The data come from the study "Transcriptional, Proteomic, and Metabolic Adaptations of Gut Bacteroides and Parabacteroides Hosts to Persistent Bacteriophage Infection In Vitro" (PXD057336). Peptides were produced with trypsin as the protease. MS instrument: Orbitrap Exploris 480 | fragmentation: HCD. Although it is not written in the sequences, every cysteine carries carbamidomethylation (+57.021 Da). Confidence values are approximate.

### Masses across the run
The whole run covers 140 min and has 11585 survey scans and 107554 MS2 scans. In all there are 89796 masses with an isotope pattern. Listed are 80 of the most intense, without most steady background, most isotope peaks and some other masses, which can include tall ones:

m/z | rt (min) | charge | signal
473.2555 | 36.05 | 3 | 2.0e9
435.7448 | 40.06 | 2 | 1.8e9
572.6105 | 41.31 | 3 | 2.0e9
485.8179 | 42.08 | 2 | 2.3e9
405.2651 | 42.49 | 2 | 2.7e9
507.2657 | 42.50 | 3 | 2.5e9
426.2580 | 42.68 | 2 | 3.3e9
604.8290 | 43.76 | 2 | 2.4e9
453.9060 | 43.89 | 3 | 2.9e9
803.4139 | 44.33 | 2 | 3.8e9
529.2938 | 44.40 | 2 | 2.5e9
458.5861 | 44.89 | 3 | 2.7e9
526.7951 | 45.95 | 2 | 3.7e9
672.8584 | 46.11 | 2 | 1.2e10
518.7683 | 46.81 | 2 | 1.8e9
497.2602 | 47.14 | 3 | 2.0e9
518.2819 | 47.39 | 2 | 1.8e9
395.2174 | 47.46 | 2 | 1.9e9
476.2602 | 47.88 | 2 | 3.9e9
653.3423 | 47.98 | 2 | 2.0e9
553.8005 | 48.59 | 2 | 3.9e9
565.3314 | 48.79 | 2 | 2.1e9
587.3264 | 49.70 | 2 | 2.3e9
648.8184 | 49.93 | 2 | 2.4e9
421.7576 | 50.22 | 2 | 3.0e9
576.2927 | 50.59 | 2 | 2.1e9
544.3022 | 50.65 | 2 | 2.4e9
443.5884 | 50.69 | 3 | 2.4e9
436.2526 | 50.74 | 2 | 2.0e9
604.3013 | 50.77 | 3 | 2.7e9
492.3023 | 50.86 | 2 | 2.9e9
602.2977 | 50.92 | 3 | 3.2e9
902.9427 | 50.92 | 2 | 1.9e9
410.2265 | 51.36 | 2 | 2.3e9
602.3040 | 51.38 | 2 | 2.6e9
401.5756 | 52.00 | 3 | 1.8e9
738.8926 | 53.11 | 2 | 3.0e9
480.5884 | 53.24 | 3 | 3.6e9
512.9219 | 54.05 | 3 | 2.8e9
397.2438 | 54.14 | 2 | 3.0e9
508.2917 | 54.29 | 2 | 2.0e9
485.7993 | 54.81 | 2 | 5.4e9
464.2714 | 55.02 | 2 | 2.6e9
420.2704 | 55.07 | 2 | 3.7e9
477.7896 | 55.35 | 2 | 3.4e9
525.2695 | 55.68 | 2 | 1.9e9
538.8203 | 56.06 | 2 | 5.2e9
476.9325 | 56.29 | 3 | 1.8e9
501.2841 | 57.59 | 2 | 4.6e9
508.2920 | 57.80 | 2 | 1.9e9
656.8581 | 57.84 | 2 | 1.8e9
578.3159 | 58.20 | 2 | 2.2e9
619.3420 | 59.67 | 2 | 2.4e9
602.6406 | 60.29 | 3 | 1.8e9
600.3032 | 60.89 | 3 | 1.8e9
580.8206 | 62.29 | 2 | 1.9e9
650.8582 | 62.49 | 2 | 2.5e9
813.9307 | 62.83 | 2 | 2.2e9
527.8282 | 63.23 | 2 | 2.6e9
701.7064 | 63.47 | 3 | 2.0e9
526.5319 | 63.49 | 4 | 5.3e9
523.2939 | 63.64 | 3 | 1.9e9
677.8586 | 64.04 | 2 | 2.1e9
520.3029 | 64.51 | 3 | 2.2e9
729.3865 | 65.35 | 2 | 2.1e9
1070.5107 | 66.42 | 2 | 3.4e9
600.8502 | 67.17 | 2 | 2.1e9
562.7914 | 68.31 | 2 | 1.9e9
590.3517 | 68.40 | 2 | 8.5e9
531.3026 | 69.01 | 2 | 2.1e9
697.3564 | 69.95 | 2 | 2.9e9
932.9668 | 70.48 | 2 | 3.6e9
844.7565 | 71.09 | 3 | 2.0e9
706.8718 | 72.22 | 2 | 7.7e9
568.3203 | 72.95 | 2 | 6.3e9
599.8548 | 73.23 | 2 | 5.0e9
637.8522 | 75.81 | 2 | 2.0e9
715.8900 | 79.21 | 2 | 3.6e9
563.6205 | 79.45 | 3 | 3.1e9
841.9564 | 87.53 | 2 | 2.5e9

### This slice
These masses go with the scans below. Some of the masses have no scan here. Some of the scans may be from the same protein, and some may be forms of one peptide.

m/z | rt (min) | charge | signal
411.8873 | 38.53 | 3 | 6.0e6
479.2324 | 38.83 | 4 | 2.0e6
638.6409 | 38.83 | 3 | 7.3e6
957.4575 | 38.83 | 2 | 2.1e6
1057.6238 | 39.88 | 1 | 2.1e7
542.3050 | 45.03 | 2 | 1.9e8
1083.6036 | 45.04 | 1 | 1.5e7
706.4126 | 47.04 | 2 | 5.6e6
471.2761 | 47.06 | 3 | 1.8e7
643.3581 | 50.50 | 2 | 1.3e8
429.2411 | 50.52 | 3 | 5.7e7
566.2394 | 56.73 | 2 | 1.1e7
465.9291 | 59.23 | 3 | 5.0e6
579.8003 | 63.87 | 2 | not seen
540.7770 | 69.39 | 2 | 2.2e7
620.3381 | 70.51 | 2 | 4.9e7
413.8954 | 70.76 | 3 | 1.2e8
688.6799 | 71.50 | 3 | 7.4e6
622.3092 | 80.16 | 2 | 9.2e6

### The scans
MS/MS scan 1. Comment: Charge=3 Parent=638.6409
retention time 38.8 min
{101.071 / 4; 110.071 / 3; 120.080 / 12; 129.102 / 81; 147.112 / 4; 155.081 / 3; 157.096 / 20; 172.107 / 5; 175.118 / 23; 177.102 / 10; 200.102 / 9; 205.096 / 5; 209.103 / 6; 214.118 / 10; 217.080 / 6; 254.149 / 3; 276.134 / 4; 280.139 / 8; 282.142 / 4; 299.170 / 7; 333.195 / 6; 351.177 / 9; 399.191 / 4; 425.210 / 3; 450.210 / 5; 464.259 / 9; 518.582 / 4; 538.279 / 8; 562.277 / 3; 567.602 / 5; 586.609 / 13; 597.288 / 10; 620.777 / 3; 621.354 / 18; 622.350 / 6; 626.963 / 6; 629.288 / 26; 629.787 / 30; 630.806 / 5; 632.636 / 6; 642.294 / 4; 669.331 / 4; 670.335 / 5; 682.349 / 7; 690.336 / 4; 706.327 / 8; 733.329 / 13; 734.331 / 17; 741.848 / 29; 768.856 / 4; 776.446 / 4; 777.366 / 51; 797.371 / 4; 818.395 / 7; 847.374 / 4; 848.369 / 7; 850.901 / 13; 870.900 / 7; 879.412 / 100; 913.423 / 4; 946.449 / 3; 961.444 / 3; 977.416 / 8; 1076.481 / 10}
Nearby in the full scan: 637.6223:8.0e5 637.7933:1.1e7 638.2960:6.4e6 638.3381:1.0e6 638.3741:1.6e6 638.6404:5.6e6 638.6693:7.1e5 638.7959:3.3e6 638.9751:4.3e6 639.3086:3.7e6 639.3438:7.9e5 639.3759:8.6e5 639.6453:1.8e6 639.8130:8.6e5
Match: GVGFAAQNRTDDKEYSR
How sure: high, 99%
From: ATP-dependent Clp protease ATP-binding subunit (DW712_12715, A0A415AG23, Bacteroides intestinalis)
Peak assignments: 175.118 -> y1, 425.210 -> y3, 682.349 -> y5, 797.371 -> y6, 399.191 -> y6²⁺, 642.294 -> y10²⁺, 706.327 -> y11²⁺, 741.848 -> y12²⁺, 777.366 -> y13²⁺, 850.901 -> y14²⁺, 567.602 -> y14³⁺, 879.412 -> y15²⁺, 586.609 -> y15³⁺, 157.096 -> b2, 214.118 -> b3, 733.329 -> y12-NH3²⁺, 768.856 -> y13-NH3²⁺, 870.900 -> y15-NH3²⁺, 129.102 -> a2, 632.636 -> p-H2O³⁺, 172.107 -> internal AQ-CO, 177.102 -> internal GF-CO, 200.102 -> internal AQ, 205.096 -> internal GF, 217.080 -> internal TD, 276.134 -> internal GFA, 101.071 -> Imm-Q, 120.080 -> Imm-F

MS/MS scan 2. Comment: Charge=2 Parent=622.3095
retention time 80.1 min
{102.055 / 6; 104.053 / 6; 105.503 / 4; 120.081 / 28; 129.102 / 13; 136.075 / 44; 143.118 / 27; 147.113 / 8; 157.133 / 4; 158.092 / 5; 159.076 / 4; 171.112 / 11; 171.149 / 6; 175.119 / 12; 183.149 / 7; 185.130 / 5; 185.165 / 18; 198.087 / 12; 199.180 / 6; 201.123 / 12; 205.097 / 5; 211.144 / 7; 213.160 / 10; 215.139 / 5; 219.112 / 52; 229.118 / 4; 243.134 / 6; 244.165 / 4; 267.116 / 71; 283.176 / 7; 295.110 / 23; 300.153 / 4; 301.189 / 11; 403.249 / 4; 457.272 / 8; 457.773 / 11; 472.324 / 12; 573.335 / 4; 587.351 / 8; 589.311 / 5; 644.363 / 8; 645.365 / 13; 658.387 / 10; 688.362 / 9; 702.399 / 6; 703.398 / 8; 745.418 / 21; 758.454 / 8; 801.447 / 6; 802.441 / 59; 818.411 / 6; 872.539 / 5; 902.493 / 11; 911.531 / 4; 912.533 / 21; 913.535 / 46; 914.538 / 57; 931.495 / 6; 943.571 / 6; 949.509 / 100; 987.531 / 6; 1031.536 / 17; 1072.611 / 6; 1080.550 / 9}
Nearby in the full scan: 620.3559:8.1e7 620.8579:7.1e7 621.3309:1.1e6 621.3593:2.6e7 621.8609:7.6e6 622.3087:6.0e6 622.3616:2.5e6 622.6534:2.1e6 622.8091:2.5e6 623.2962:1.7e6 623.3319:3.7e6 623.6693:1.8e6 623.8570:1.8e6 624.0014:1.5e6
Match: YMFGSADALIR
How sure: high, 99%
From: ATP-dependent Clp protease ATP-binding subunit (DW712_12715, A0A415AG23, Bacteroides intestinalis)
Peak assignments: 175.119 -> y1, 472.324 -> y4, 587.351 -> y5, 658.387 -> y6, 745.418 -> y7, 802.441 -> y8, 949.509 -> y9, 1080.550 -> y10, 295.110 -> b2, 158.092 -> y1-NH3, 931.495 -> y9-H2O, 267.116 -> a2, 159.076 -> internal SA, 205.097 -> internal FG, 300.153 -> internal DAL, 104.053 -> Imm-M, 120.081 -> Imm-F, 136.075 -> Imm-Y

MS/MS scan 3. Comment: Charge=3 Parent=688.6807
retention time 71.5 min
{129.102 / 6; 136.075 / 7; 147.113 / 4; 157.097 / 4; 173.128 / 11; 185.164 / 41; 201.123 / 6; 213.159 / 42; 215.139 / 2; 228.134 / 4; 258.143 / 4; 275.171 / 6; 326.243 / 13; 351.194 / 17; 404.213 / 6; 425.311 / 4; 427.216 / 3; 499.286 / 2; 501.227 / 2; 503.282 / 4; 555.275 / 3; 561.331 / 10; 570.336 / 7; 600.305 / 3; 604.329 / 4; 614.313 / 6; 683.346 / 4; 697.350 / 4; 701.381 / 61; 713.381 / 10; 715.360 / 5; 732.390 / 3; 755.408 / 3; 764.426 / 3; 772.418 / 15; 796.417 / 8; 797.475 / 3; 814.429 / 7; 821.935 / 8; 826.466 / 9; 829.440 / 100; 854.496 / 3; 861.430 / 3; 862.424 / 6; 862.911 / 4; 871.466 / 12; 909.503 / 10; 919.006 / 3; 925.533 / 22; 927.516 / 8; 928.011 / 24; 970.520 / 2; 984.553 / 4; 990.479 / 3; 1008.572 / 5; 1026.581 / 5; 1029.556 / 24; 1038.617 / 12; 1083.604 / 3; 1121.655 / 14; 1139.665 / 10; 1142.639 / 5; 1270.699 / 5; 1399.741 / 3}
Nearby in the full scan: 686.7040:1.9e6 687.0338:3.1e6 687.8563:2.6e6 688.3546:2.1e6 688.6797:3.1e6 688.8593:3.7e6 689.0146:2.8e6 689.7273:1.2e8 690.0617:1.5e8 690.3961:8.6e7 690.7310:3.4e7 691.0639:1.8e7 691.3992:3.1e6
Match: LVGAPPGYVGYEEGGQLTEK
How sure: fairly high, 90%
From: ATP-dependent Clp protease ATP-binding subunit (DW712_12715, A0A415AG23, Bacteroides intestinalis)
Peak assignments: 147.113 -> y1, 732.390 -> y7, 861.430 -> y8, 990.479 -> y9, 862.424 -> y16²⁺, 213.159 -> b2, 755.408 -> b8, 129.102 -> y1-H2O, 258.143 -> y2-H2O, 715.360 -> y7-NH3, 185.164 -> a2, 136.075 -> Imm-Y

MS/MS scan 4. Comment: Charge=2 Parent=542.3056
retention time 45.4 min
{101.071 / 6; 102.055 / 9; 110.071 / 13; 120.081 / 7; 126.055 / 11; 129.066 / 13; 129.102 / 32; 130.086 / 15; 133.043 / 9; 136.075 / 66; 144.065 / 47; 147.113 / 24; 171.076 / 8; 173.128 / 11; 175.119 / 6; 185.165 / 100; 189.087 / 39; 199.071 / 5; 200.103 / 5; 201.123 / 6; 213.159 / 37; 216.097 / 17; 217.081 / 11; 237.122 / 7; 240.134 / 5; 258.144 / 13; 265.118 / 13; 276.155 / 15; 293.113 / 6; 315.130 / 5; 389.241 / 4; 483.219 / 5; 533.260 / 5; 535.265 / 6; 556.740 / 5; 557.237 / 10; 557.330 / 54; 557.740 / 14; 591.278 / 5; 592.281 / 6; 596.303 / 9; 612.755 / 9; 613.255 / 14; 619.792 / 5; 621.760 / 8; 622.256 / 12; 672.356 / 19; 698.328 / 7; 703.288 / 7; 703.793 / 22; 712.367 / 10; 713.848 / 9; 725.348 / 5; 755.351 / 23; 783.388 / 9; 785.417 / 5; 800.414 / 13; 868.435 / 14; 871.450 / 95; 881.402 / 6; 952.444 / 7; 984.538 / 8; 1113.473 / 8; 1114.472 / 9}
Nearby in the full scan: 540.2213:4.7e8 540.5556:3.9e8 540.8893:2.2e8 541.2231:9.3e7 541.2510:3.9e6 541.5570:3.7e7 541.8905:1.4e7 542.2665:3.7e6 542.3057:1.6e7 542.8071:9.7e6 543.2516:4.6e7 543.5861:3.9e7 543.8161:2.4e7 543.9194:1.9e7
Match: VIAQDPAIEK
How sure: high, 99%
From: ATP-dependent Clp protease ATP-binding subunit (DW712_12715, A0A415AG23, Bacteroides intestinalis)
Peak assignments: 147.113 -> y1, 276.155 -> y2, 389.241 -> y3, 557.330 -> y5, 672.356 -> y6, 800.414 -> y7, 871.450 -> y8, 984.538 -> y9, 213.159 -> b2, 129.102 -> y1-H2O, 130.086 -> y1-NH3, 258.144 -> y2-H2O, 783.388 -> y7-NH3, 185.165 -> a2, 200.103 -> internal AQ, 315.130 -> internal AQD, 101.071 -> Imm-Q, 102.055 -> Imm-E
Likely also present: TNLGYCTVR (2+, m/z 542.26): 175.119 -> y1, 216.097 -> b2, 535.265 -> y4, 698.328 -> y5, 755.351 -> y6, 868.435 -> y7

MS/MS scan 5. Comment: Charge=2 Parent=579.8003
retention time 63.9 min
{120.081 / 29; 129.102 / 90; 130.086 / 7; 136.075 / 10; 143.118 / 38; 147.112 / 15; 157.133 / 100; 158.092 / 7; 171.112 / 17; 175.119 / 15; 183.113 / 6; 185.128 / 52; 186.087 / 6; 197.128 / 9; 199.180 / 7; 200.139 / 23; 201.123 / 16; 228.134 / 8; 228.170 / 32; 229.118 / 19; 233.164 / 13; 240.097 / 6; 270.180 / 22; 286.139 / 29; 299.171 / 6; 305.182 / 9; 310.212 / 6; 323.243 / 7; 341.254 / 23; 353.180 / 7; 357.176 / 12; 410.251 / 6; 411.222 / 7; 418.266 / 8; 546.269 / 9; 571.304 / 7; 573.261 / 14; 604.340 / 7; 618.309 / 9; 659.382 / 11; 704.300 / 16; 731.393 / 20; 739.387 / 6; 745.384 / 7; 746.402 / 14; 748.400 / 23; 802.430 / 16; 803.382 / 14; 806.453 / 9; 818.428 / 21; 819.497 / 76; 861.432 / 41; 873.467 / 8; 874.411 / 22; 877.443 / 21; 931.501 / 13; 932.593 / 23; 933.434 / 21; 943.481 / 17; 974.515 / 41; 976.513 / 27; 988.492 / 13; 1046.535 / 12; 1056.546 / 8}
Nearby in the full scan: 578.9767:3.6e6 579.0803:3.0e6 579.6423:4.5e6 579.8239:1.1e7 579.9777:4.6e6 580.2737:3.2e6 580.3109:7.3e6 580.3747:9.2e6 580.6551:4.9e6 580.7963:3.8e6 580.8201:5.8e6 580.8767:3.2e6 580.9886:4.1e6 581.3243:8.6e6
Match: GLDAALN(deam)DAVAK
How sure: fairly high, 95%
From: Large ribosomal subunit protein bL28 (rpmB, Q8A999, Bacteroides thetaiotaomicron)
Peak assignments: 147.112 -> y1, 618.309 -> y6, 731.393 -> y7, 802.430 -> y8, 873.467 -> y9, 988.492 -> y10, 171.112 -> b2, 286.139 -> b3, 357.176 -> b4, 129.102 -> y1-H2O, 130.086 -> y1-NH3, 200.139 -> y2-H2O, 201.123 -> y2-NH3, 143.118 -> a2

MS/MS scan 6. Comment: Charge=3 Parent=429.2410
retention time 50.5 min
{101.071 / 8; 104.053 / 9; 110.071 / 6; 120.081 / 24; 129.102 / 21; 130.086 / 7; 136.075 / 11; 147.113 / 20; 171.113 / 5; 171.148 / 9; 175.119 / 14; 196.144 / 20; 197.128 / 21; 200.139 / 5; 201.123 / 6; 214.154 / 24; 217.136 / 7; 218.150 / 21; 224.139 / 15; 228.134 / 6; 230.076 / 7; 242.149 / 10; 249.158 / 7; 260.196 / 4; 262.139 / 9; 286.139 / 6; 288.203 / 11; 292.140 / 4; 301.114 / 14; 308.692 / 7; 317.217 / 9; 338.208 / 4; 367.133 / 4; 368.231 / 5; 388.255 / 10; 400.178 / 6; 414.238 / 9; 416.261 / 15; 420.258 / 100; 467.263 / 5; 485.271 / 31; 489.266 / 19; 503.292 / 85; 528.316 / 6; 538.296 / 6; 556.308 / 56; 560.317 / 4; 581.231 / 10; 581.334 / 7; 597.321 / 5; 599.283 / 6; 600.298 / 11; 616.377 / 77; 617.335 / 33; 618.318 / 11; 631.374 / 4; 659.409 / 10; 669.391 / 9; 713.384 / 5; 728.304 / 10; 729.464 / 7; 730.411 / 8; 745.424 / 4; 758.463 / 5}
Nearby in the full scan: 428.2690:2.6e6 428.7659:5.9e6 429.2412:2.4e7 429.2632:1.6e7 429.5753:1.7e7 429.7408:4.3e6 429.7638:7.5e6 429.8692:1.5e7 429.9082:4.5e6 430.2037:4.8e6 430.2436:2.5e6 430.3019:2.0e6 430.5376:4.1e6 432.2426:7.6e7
Match: KGLDAALNDAVAK
How sure: high, 99%
From: Large ribosomal subunit protein bL28 (rpmB, Q8A999, Bacteroides thetaiotaomicron)
Peak assignments: 147.113 -> y1, 218.150 -> y2, 317.217 -> y3, 388.255 -> y4, 730.411 -> y7, 414.238 -> b4, 485.271 -> b5, 556.308 -> b6, 669.391 -> b7, 129.102 -> y1-H2O, 130.086 -> y1-NH3, 200.139 -> y2-H2O, 201.123 -> y2-NH3, 600.298 -> y6-NH3, 713.384 -> y7-NH3, 467.263 -> b5-H2O, 538.296 -> b6-H2O, 528.316 -> a6, 242.149 -> internal AVA, 286.139 -> internal GLD, 301.114 -> internal NDA
Likely also present: DNHVDFAGGIDK (3+, m/z 429.87): 230.076 -> b2, 262.139 -> y2, 367.133 -> b3, 489.266 -> y5, 581.231 -> b5, 728.304 -> b6

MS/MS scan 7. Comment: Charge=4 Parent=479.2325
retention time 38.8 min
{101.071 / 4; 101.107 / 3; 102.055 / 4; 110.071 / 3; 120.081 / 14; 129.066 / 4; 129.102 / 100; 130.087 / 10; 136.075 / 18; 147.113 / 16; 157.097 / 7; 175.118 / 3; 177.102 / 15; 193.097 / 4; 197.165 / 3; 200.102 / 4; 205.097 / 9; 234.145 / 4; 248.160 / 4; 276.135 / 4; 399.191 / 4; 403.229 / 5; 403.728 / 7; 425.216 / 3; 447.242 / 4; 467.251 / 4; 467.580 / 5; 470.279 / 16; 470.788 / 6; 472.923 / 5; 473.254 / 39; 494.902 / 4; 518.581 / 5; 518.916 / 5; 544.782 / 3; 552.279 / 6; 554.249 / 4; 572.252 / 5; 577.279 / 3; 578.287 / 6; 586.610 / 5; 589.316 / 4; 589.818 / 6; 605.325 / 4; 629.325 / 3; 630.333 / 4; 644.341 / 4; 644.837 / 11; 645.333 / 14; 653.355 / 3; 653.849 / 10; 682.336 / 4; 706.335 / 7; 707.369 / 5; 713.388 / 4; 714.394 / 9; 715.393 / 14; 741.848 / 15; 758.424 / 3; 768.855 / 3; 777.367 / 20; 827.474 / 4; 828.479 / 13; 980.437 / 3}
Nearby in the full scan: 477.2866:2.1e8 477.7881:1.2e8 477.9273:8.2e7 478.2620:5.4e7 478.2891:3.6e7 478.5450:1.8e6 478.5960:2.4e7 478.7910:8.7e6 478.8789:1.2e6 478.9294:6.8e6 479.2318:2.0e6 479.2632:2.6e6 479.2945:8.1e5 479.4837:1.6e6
Same neutral mass as scan 1, at another charge and at about the same time. Recurring here: scan 1's b2, y1, y3, y6²⁺, y11²⁺, y12²⁺, y13²⁺ and y15³⁺.
Match: GVGFAAQNRTDDKEYSR
How sure: high, 99%
From: ATP-dependent Clp protease ATP-binding subunit (DW712_12715, A0A415AG23, Bacteroides intestinalis)
Peak assignments: 175.118 -> y1, 425.216 -> y3, 554.249 -> y4, 399.191 -> y6²⁺, 706.335 -> y11²⁺, 741.848 -> y12²⁺, 494.902 -> y12³⁺, 777.367 -> y13²⁺, 518.581 -> y13³⁺, 586.610 -> y15³⁺, 157.097 -> b2, 768.855 -> y13-NH3²⁺, 129.102 -> a2, 276.135 -> internal GFA, 101.071 -> Imm-Q, 101.107 -> Imm-K, 102.055 -> Imm-E, 120.081 -> Imm-F, 136.075 -> Imm-Y, 518.916 -> y13³⁺ 13C

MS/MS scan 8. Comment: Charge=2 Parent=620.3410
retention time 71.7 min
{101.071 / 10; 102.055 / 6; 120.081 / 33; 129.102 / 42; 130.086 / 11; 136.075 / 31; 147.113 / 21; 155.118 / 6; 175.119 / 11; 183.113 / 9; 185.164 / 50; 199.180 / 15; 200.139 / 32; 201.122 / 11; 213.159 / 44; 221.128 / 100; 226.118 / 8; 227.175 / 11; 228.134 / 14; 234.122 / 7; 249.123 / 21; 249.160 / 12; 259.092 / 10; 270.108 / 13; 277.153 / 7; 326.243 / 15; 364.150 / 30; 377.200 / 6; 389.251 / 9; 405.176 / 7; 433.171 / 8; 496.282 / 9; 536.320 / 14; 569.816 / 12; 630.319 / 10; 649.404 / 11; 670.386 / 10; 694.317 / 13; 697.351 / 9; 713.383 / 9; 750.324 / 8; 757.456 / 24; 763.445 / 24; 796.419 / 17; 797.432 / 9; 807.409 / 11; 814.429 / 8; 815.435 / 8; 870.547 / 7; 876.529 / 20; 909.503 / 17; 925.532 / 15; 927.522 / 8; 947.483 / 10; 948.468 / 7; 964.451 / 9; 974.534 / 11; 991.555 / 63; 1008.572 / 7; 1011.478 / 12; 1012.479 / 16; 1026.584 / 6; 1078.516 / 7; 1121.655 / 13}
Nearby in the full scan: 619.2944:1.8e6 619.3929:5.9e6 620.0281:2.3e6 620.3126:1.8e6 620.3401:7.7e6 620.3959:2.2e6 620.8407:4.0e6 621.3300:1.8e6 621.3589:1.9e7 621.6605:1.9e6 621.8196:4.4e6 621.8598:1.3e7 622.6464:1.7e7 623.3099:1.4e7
Match: TFDLNLFNKK
How sure: high, 99%
From: Large ribosomal subunit protein bL28 (rpmB, Q8A999, Bacteroides thetaiotaomicron)
Peak assignments: 147.113 -> y1, 389.251 -> y3, 536.320 -> y4, 649.404 -> y5, 763.445 -> y6, 876.529 -> y7, 991.555 -> y8, 496.282 -> y8²⁺, 569.816 -> y9²⁺, 249.123 -> b2, 364.150 -> b3, 129.102 -> y1-H2O, 130.086 -> y1-NH3, 974.534 -> y8-NH3, 221.128 -> a2, 120.081 -> Imm-F

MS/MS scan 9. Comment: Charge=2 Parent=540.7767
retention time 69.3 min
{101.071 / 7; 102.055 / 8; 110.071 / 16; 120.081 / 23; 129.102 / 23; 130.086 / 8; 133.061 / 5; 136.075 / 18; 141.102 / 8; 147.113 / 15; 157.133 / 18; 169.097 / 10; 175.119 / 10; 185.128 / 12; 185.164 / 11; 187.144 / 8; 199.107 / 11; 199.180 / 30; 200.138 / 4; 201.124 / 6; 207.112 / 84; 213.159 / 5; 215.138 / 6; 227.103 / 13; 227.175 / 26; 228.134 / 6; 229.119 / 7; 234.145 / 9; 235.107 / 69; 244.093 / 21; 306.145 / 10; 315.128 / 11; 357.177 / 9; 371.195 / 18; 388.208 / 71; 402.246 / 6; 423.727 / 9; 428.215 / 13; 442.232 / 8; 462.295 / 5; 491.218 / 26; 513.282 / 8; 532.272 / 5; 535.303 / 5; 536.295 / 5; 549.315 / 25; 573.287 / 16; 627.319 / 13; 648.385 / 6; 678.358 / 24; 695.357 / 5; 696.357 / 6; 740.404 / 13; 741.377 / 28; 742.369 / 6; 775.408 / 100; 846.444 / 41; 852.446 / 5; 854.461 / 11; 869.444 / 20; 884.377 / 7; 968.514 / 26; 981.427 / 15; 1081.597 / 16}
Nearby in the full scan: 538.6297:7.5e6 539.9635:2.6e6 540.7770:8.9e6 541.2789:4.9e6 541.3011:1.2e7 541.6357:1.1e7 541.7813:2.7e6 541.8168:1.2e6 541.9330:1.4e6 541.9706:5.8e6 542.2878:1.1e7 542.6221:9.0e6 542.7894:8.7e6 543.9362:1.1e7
Match: SFAPEFINR
How sure: low, 50%
Other candidates: SFAPEFLNR - low, 50%
From: ATP-dependent Clp protease ATP-binding subunit (DW712_12715, A0A415AG23, Bacteroides intestinalis)
Peak assignments for the leading candidate: 175.119 -> y1, 402.246 -> y3, 549.315 -> y4, 678.358 -> y5, 775.408 -> y6, 388.208 -> y6²⁺, 846.444 -> y7, 423.727 -> y7²⁺, 235.107 -> b2, 306.145 -> b3, 207.112 -> a2, 141.102 -> internal AP-CO, 169.097 -> internal AP, 199.107 -> internal PE-CO, 200.138 -> internal IN-CO, 227.103 -> internal PE, 228.134 -> internal IN, 102.055 -> Imm-E, 120.081 -> Imm-F
Likely also present: LADQIIVELNAAHSK (3+, m/z 541.30): 147.113 -> y1, 185.128 -> b2, 234.145 -> y2, 428.215 -> b4, 627.319 -> y6, 740.404 -> y7, 869.444 -> y8, 968.514 -> y9, 1081.597 -> y10

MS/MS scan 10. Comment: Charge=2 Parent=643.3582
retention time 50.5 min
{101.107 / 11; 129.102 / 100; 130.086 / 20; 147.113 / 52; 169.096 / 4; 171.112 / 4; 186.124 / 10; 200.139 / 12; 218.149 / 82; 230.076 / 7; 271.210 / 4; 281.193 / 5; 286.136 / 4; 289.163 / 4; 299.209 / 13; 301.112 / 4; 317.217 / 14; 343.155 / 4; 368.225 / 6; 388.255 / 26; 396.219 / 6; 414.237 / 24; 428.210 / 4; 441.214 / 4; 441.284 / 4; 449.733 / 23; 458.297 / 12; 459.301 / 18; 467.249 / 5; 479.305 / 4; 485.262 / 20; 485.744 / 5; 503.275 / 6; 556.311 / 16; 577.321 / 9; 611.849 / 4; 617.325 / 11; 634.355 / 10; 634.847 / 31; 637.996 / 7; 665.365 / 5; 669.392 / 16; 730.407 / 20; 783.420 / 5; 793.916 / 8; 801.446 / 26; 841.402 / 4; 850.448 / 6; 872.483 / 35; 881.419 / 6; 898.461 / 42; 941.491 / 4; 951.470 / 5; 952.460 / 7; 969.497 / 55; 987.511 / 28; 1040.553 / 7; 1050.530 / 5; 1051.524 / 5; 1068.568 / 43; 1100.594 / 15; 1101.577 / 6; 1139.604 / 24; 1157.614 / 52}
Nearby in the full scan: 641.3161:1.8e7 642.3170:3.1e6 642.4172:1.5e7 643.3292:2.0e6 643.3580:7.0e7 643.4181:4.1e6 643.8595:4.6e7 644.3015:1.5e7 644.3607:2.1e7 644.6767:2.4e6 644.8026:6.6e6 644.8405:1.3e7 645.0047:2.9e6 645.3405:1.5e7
The same neutral mass as scan 6, in a different charge state and at about the same time. The peaks in common include that scan's b4, b6, b7, y1, y2, y3, y4 and y7.
Match: KGLDAALNDAVAK
How sure: high, 99%
From: Large ribosomal subunit protein bL28 (rpmB, Q8A999, Bacteroides thetaiotaomicron)
Peak assignments: 147.113 -> y1, 218.149 -> y2, 317.217 -> y3, 388.255 -> y4, 617.325 -> y6, 730.407 -> y7, 801.446 -> y8, 872.483 -> y9, 987.511 -> y10, 1100.594 -> y11, 1157.614 -> y12, 186.124 -> b2, 299.209 -> b3, 414.237 -> b4, 556.311 -> b6, 669.392 -> b7, 898.461 -> b9, 449.733 -> b9²⁺, 969.497 -> b10, 1068.568 -> b11, 1139.604 -> b12, 129.102 -> y1-H2O, 130.086 -> y1-NH3, 200.139 -> y2-H2O, 485.744 -> y10-NH3²⁺, 169.096 -> b2-NH3, 281.193 -> b3-H2O, 101.107 -> a1, 271.210 -> a3, 634.355 -> p-H2O²⁺, 634.847 -> p-NH3²⁺, 171.112 -> internal GL, 230.076 -> internal ND, 301.112 -> internal NDA

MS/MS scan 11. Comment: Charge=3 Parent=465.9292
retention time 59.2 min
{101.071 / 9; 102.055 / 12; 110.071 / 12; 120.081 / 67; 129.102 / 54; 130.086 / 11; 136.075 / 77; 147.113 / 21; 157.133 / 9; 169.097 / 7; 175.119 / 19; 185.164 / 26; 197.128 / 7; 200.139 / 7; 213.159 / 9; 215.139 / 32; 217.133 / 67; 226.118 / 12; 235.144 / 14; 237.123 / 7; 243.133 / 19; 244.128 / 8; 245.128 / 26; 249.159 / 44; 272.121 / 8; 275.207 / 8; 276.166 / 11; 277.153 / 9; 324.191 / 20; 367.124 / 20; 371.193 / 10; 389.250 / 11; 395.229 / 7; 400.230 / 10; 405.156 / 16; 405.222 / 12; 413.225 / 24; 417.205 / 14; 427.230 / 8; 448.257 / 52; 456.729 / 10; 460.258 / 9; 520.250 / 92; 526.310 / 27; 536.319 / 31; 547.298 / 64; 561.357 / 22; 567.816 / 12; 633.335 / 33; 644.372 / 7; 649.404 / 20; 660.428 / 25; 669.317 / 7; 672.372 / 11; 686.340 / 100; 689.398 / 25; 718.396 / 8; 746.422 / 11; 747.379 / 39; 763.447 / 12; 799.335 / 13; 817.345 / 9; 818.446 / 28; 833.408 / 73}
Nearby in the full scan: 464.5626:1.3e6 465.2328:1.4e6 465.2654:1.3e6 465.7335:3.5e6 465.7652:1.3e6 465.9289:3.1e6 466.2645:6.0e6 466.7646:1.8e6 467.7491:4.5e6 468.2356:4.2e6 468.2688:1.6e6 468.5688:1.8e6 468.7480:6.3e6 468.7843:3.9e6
Against scan 8, the neutral mass is about 156.10 Da heavier. Recurring here: that scan's y1, y3, y4, y5 and y6. Moved by the same mass: that scan's b2 to 405.222 (b3 here), b3 to 520.250 (b4 here).
Match: RTFDLNLFNKK
How sure: high, 99%
From: Large ribosomal subunit protein bL28 (rpmB, Q8A999, Bacteroides thetaiotaomicron)
Peak assignments: 147.113 -> y1, 275.207 -> y2, 389.250 -> y3, 536.319 -> y4, 649.404 -> y5, 763.447 -> y6, 405.222 -> b3, 520.250 -> b4, 633.335 -> b5, 747.379 -> b6, 129.102 -> y1-H2O, 130.086 -> y1-NH3, 746.422 -> y6-NH3, 460.258 -> p-NH3³⁺, 120.081 -> Imm-F

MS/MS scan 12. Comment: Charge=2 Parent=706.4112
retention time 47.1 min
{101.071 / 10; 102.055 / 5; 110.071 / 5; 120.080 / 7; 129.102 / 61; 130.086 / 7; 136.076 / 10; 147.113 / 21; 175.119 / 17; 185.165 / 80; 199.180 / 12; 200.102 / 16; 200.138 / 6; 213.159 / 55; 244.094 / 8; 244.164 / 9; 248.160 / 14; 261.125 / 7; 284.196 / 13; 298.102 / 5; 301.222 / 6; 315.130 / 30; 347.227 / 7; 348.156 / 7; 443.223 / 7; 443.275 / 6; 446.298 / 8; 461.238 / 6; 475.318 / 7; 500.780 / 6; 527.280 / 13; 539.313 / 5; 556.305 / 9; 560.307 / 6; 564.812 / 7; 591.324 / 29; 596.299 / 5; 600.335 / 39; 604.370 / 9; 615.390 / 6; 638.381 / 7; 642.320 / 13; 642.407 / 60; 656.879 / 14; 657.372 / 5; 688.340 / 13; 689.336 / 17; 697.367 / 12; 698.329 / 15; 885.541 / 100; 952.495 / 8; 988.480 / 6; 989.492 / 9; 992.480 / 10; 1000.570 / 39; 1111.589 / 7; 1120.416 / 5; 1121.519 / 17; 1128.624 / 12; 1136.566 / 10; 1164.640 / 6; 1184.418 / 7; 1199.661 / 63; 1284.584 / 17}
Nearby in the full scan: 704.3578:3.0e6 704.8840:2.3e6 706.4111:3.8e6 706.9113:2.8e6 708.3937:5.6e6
Relative to scan 4, the neutral mass is about 328.21 Da heavier. Recurring here: scan 4's b2 and y1. Moved by the same mass: scan 4's y2 to 604.370 (y5 here), y5 to 885.541 (y8 here), y6 to 1000.570 (y9 here), y7 to 1128.624 (y10 here), y8 to 1199.661 (y11 here).
Match: VIAQDPAIEKVTK
How sure: high, 99%
From: ATP-dependent Clp protease ATP-binding subunit (DW712_12715, A0A415AG23, Bacteroides intestinalis)
Peak assignments: 147.113 -> y1, 248.160 -> y2, 347.227 -> y3, 475.318 -> y4, 604.370 -> y5, 885.541 -> y8, 443.275 -> y8²⁺, 1000.570 -> y9, 500.780 -> y9²⁺, 1128.624 -> y10, 564.812 -> y10²⁺, 1199.661 -> y11, 600.335 -> y11²⁺, 656.879 -> y12²⁺, 213.159 -> b2, 284.196 -> b3, 527.280 -> b5, 1164.640 -> b11, 129.102 -> y1-H2O, 130.086 -> y1-NH3, 1111.589 -> y10-NH3, 556.305 -> y10-NH3²⁺, 591.324 -> y11-H2O²⁺, 185.165 -> a2, 200.102 -> internal AQ, 244.094 -> internal QD, 315.130 -> internal AQD, 101.071 -> Imm-Q, 102.055 -> Imm-E

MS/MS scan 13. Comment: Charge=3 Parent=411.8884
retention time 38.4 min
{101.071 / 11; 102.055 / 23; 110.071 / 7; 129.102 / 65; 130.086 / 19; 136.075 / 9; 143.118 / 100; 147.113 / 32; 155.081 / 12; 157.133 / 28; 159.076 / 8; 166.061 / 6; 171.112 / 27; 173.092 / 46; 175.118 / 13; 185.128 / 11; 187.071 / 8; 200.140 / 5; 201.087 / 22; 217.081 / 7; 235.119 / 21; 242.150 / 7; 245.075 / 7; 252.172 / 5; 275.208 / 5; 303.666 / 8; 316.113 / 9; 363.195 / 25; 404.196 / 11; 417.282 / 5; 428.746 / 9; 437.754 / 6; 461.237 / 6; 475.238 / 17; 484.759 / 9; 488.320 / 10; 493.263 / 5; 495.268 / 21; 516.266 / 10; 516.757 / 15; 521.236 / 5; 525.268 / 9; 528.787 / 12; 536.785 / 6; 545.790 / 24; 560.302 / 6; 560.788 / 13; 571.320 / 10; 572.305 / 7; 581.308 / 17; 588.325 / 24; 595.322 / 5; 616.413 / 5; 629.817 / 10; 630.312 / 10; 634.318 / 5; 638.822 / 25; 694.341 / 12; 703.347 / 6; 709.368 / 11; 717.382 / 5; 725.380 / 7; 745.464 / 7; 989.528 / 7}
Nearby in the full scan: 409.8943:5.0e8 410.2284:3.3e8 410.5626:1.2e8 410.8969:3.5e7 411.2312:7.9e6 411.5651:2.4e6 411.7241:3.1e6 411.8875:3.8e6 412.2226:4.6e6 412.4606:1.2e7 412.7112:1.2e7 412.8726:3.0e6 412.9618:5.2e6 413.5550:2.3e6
Match: LAGM(ox)KEELQAK
How sure: high, 99%
From: ATP-dependent Clp protease ATP-binding subunit (DW712_12715, A0A415AG23, Bacteroides intestinalis)
Peak assignments: 147.113 -> y1, 717.382 -> y6, 525.268 -> y9²⁺, 560.788 -> y10²⁺, 185.128 -> b2, 242.150 -> b3, 129.102 -> y1-H2O, 130.086 -> y1-NH3, 200.140 -> y2-H2O, 516.266 -> y9-H2O²⁺, 516.757 -> y9-NH3²⁺, 528.787 -> y10-CH4SO²⁺, 157.133 -> a2, 101.071 -> Imm-Q, 102.055 -> Imm-E
Likely also present: GLAEDATDEEKAAAKK (4+, m/z 412.46): 171.112 -> b2, 275.208 -> y2, 417.282 -> y4, 488.320 -> y5, 616.413 -> y6, 989.528 -> y9

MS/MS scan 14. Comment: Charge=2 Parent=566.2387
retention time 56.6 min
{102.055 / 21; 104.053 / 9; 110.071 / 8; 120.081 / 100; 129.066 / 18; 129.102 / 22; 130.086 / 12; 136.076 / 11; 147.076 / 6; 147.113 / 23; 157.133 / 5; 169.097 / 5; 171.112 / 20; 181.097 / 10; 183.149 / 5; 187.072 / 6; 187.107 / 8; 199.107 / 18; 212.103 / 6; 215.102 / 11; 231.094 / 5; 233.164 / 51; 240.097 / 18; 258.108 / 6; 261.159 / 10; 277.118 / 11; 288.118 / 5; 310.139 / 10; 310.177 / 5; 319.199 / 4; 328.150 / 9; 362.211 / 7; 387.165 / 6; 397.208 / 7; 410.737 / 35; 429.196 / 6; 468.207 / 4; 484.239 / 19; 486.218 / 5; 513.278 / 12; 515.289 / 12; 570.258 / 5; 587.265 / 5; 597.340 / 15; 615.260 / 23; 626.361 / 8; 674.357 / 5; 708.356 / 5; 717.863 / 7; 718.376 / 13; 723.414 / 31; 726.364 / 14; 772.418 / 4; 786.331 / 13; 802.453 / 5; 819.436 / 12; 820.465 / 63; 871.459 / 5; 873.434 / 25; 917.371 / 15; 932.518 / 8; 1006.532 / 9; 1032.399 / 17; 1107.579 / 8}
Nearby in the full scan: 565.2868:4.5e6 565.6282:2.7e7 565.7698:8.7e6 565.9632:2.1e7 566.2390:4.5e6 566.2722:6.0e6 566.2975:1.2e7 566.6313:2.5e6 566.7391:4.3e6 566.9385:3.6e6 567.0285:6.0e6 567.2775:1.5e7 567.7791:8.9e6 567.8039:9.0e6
Match: VDMSEYMEK
How sure: high, 99%
From: ATP-dependent Clp protease ATP-binding subunit (DW712_12715, A0A415AG23, Bacteroides intestinalis)
Peak assignments: 147.113 -> y1, 570.258 -> y4, 786.331 -> y6, 917.371 -> y7, 1032.399 -> y8, 215.102 -> b2, 129.102 -> y1-H2O, 130.086 -> y1-NH3, 277.118 -> y4-NH3²⁺, 187.107 -> a2, 102.055 -> Imm-E, 104.053 -> Imm-M, 136.076 -> Imm-Y
Likely also present: FLPTETGEPPLGHATK (3+, m/z 565.63): 261.159 -> b2, 319.199 -> y3, 513.278 -> y5, 626.361 -> y6, 723.414 -> y7, 820.465 -> y8, 1006.532 -> y10, 1107.579 -> y11

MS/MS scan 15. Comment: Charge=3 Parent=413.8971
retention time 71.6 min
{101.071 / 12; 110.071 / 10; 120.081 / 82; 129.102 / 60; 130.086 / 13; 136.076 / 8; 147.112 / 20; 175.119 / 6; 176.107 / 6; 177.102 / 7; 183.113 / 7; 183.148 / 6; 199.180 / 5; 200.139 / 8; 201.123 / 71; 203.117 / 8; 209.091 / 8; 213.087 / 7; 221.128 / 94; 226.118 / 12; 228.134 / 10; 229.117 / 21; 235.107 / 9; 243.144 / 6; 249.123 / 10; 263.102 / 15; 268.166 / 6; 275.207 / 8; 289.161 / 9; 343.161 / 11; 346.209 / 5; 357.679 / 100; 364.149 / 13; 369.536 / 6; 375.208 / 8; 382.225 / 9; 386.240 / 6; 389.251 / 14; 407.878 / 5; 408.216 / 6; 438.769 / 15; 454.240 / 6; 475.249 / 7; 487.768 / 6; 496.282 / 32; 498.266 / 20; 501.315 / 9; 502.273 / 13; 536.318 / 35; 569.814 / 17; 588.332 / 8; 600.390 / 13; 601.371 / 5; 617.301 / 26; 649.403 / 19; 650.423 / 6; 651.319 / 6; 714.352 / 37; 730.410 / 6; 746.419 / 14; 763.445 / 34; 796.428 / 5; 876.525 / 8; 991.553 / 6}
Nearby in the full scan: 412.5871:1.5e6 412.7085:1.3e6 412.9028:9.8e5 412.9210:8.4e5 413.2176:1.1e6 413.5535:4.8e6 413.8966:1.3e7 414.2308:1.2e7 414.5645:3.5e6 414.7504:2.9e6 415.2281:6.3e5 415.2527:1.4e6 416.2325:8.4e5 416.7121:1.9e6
The same neutral mass as scan 8, in a different charge state and at about the same time. Recurring here: scan 8's y3, y4, y5, y6, y7, y8, y8²⁺ and y9²⁺.
Match: TFDLNLFNKK
How sure: high, 99%
From: Large ribosomal subunit protein bL28 (rpmB, Q8A999, Bacteroides thetaiotaomicron)
Peak assignments: 147.112 -> y1, 275.207 -> y2, 389.251 -> y3, 536.318 -> y4, 649.403 -> y5, 763.445 -> y6, 382.225 -> y6²⁺, 876.525 -> y7, 438.769 -> y7²⁺, 991.553 -> y8, 496.282 -> y8²⁺, 569.814 -> y9²⁺, 249.123 -> b2, 364.149 -> b3, 129.102 -> y1-H2O, 130.086 -> y1-NH3, 746.419 -> y6-NH3, 487.768 -> y8-NH3²⁺, 221.128 -> a2, 408.216 -> p-NH3³⁺, 200.139 -> internal LN-CO, 201.123 -> internal DL-CO, 228.134 -> internal LN, 229.117 -> internal DL, 235.107 -> internal FD-CO, 243.144 -> internal NK, 263.102 -> internal FD, 343.161 -> internal DLN, 120.081 -> Imm-F
Likely also present: DKAQAHIEAGAK (3+, m/z 413.55): 346.209 -> y4, 475.249 -> y5, 588.332 -> y6, 651.319 -> b6, 796.428 -> y8

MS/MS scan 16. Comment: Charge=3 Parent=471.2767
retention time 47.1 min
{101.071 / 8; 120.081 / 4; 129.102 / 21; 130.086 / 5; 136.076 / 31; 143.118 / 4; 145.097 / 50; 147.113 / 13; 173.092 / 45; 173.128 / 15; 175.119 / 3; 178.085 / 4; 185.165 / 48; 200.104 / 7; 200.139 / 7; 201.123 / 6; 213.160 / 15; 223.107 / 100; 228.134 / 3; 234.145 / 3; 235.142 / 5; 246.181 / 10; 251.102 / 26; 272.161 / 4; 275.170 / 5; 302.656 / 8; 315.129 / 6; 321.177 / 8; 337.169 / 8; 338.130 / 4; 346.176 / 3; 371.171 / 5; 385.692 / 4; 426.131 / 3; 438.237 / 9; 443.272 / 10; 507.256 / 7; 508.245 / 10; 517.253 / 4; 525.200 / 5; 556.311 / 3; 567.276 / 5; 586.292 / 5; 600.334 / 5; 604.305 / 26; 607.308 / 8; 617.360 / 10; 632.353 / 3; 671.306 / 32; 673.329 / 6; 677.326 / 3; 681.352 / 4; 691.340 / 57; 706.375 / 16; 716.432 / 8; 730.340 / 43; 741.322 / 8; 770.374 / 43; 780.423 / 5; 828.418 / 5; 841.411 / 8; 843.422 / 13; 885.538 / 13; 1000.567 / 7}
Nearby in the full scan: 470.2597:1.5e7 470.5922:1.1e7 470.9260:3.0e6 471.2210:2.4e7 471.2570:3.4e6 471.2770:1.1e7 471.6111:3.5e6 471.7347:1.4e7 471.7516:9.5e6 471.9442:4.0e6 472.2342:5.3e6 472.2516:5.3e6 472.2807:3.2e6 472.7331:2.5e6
Same neutral mass as scan 12, at another charge and at about the same time. Recurring here: that scan's b2, y1, y8, y8²⁺, y9 and y11²⁺.
Match: VIAQDPAIEKVTK
How sure: fairly high, 90%
From: ATP-dependent Clp protease ATP-binding subunit (DW712_12715, A0A415AG23, Bacteroides intestinalis)
Peak assignments: 147.113 -> y1, 885.538 -> y8, 443.272 -> y8²⁺, 1000.567 -> y9, 600.334 -> y11²⁺, 213.160 -> b2, 129.102 -> y1-H2O, 130.086 -> y1-NH3, 607.308 -> b6-NH3, 185.165 -> a2, 101.071 -> Imm-Q
Likely also present: TAVYM(ox)DVK (2+, m/z 471.73): 173.092 -> b2, 246.181 -> y2, 272.161 -> b3, 508.245 -> y4, 671.306 -> y5, 770.374 -> y6, 841.411 -> y7

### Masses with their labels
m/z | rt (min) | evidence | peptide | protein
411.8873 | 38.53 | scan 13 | LAGM(ox)KEELQAK | ATP-dependent Clp protease ATP-binding subunit (A0A415AG23)
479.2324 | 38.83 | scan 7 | GVGFAAQNRTDDKEYSR | ATP-dependent Clp protease ATP-binding subunit (A0A415AG23)
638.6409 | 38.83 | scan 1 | GVGFAAQNRTDDKEYSR | ATP-dependent Clp protease ATP-binding subunit (A0A415AG23)
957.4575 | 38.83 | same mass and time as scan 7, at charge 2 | GVGFAAQNRTDDKEYSR | ATP-dependent Clp protease ATP-binding subunit (A0A415AG23)
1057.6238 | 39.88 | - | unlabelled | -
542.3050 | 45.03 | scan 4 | VIAQDPAIEK | ATP-dependent Clp protease ATP-binding subunit (A0A415AG23)
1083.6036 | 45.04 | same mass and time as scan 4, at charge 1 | VIAQDPAIEK | ATP-dependent Clp protease ATP-binding subunit (A0A415AG23)
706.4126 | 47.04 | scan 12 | VIAQDPAIEKVTK | ATP-dependent Clp protease ATP-binding subunit (A0A415AG23)
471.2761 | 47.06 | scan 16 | VIAQDPAIEKVTK | ATP-dependent Clp protease ATP-binding subunit (A0A415AG23)
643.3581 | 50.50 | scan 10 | KGLDAALNDAVAK | rpmB
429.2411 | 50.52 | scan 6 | KGLDAALNDAVAK | rpmB
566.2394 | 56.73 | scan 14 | VDMSEYMEK | ATP-dependent Clp protease ATP-binding subunit (A0A415AG23)
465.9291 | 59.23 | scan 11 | RTFDLNLFNKK | rpmB
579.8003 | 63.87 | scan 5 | GLDAALN(deam)DAVAK | rpmB
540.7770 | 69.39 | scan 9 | SFAPEFINR (I or L uncertain) | ATP-dependent Clp protease ATP-binding subunit (A0A415AG23)
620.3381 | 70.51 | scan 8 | TFDLNLFNKK | rpmB
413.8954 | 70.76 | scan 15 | TFDLNLFNKK | rpmB
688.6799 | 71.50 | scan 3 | LVGAPPGYVGYEEGGQLTEK | ATP-dependent Clp protease ATP-binding subunit (A0A415AG23)
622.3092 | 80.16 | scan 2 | YMFGSADALIR | ATP-dependent Clp protease ATP-binding subunit (A0A415AG23)

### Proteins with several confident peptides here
- Scans 1, 2, 3, 4, 7, 9, 12, 13, 14 and 16: 8 peptides of ATP-dependent Clp protease ATP-binding subunit (DW712_12715, A0A415AG23, Bacteroides intestinalis). These scans cover residues 530-553, 592-611, 617-636, 702-718 and 728-736 of its 840 residues.
- Scans 5, 6, 8, 10, 11 and 15: 4 peptides of Large ribosomal subunit protein bL28 (rpmB, Q8A999, Bacteroides thetaiotaomicron). These scans cover residues 27-37 and 62-74 of its 86 residues.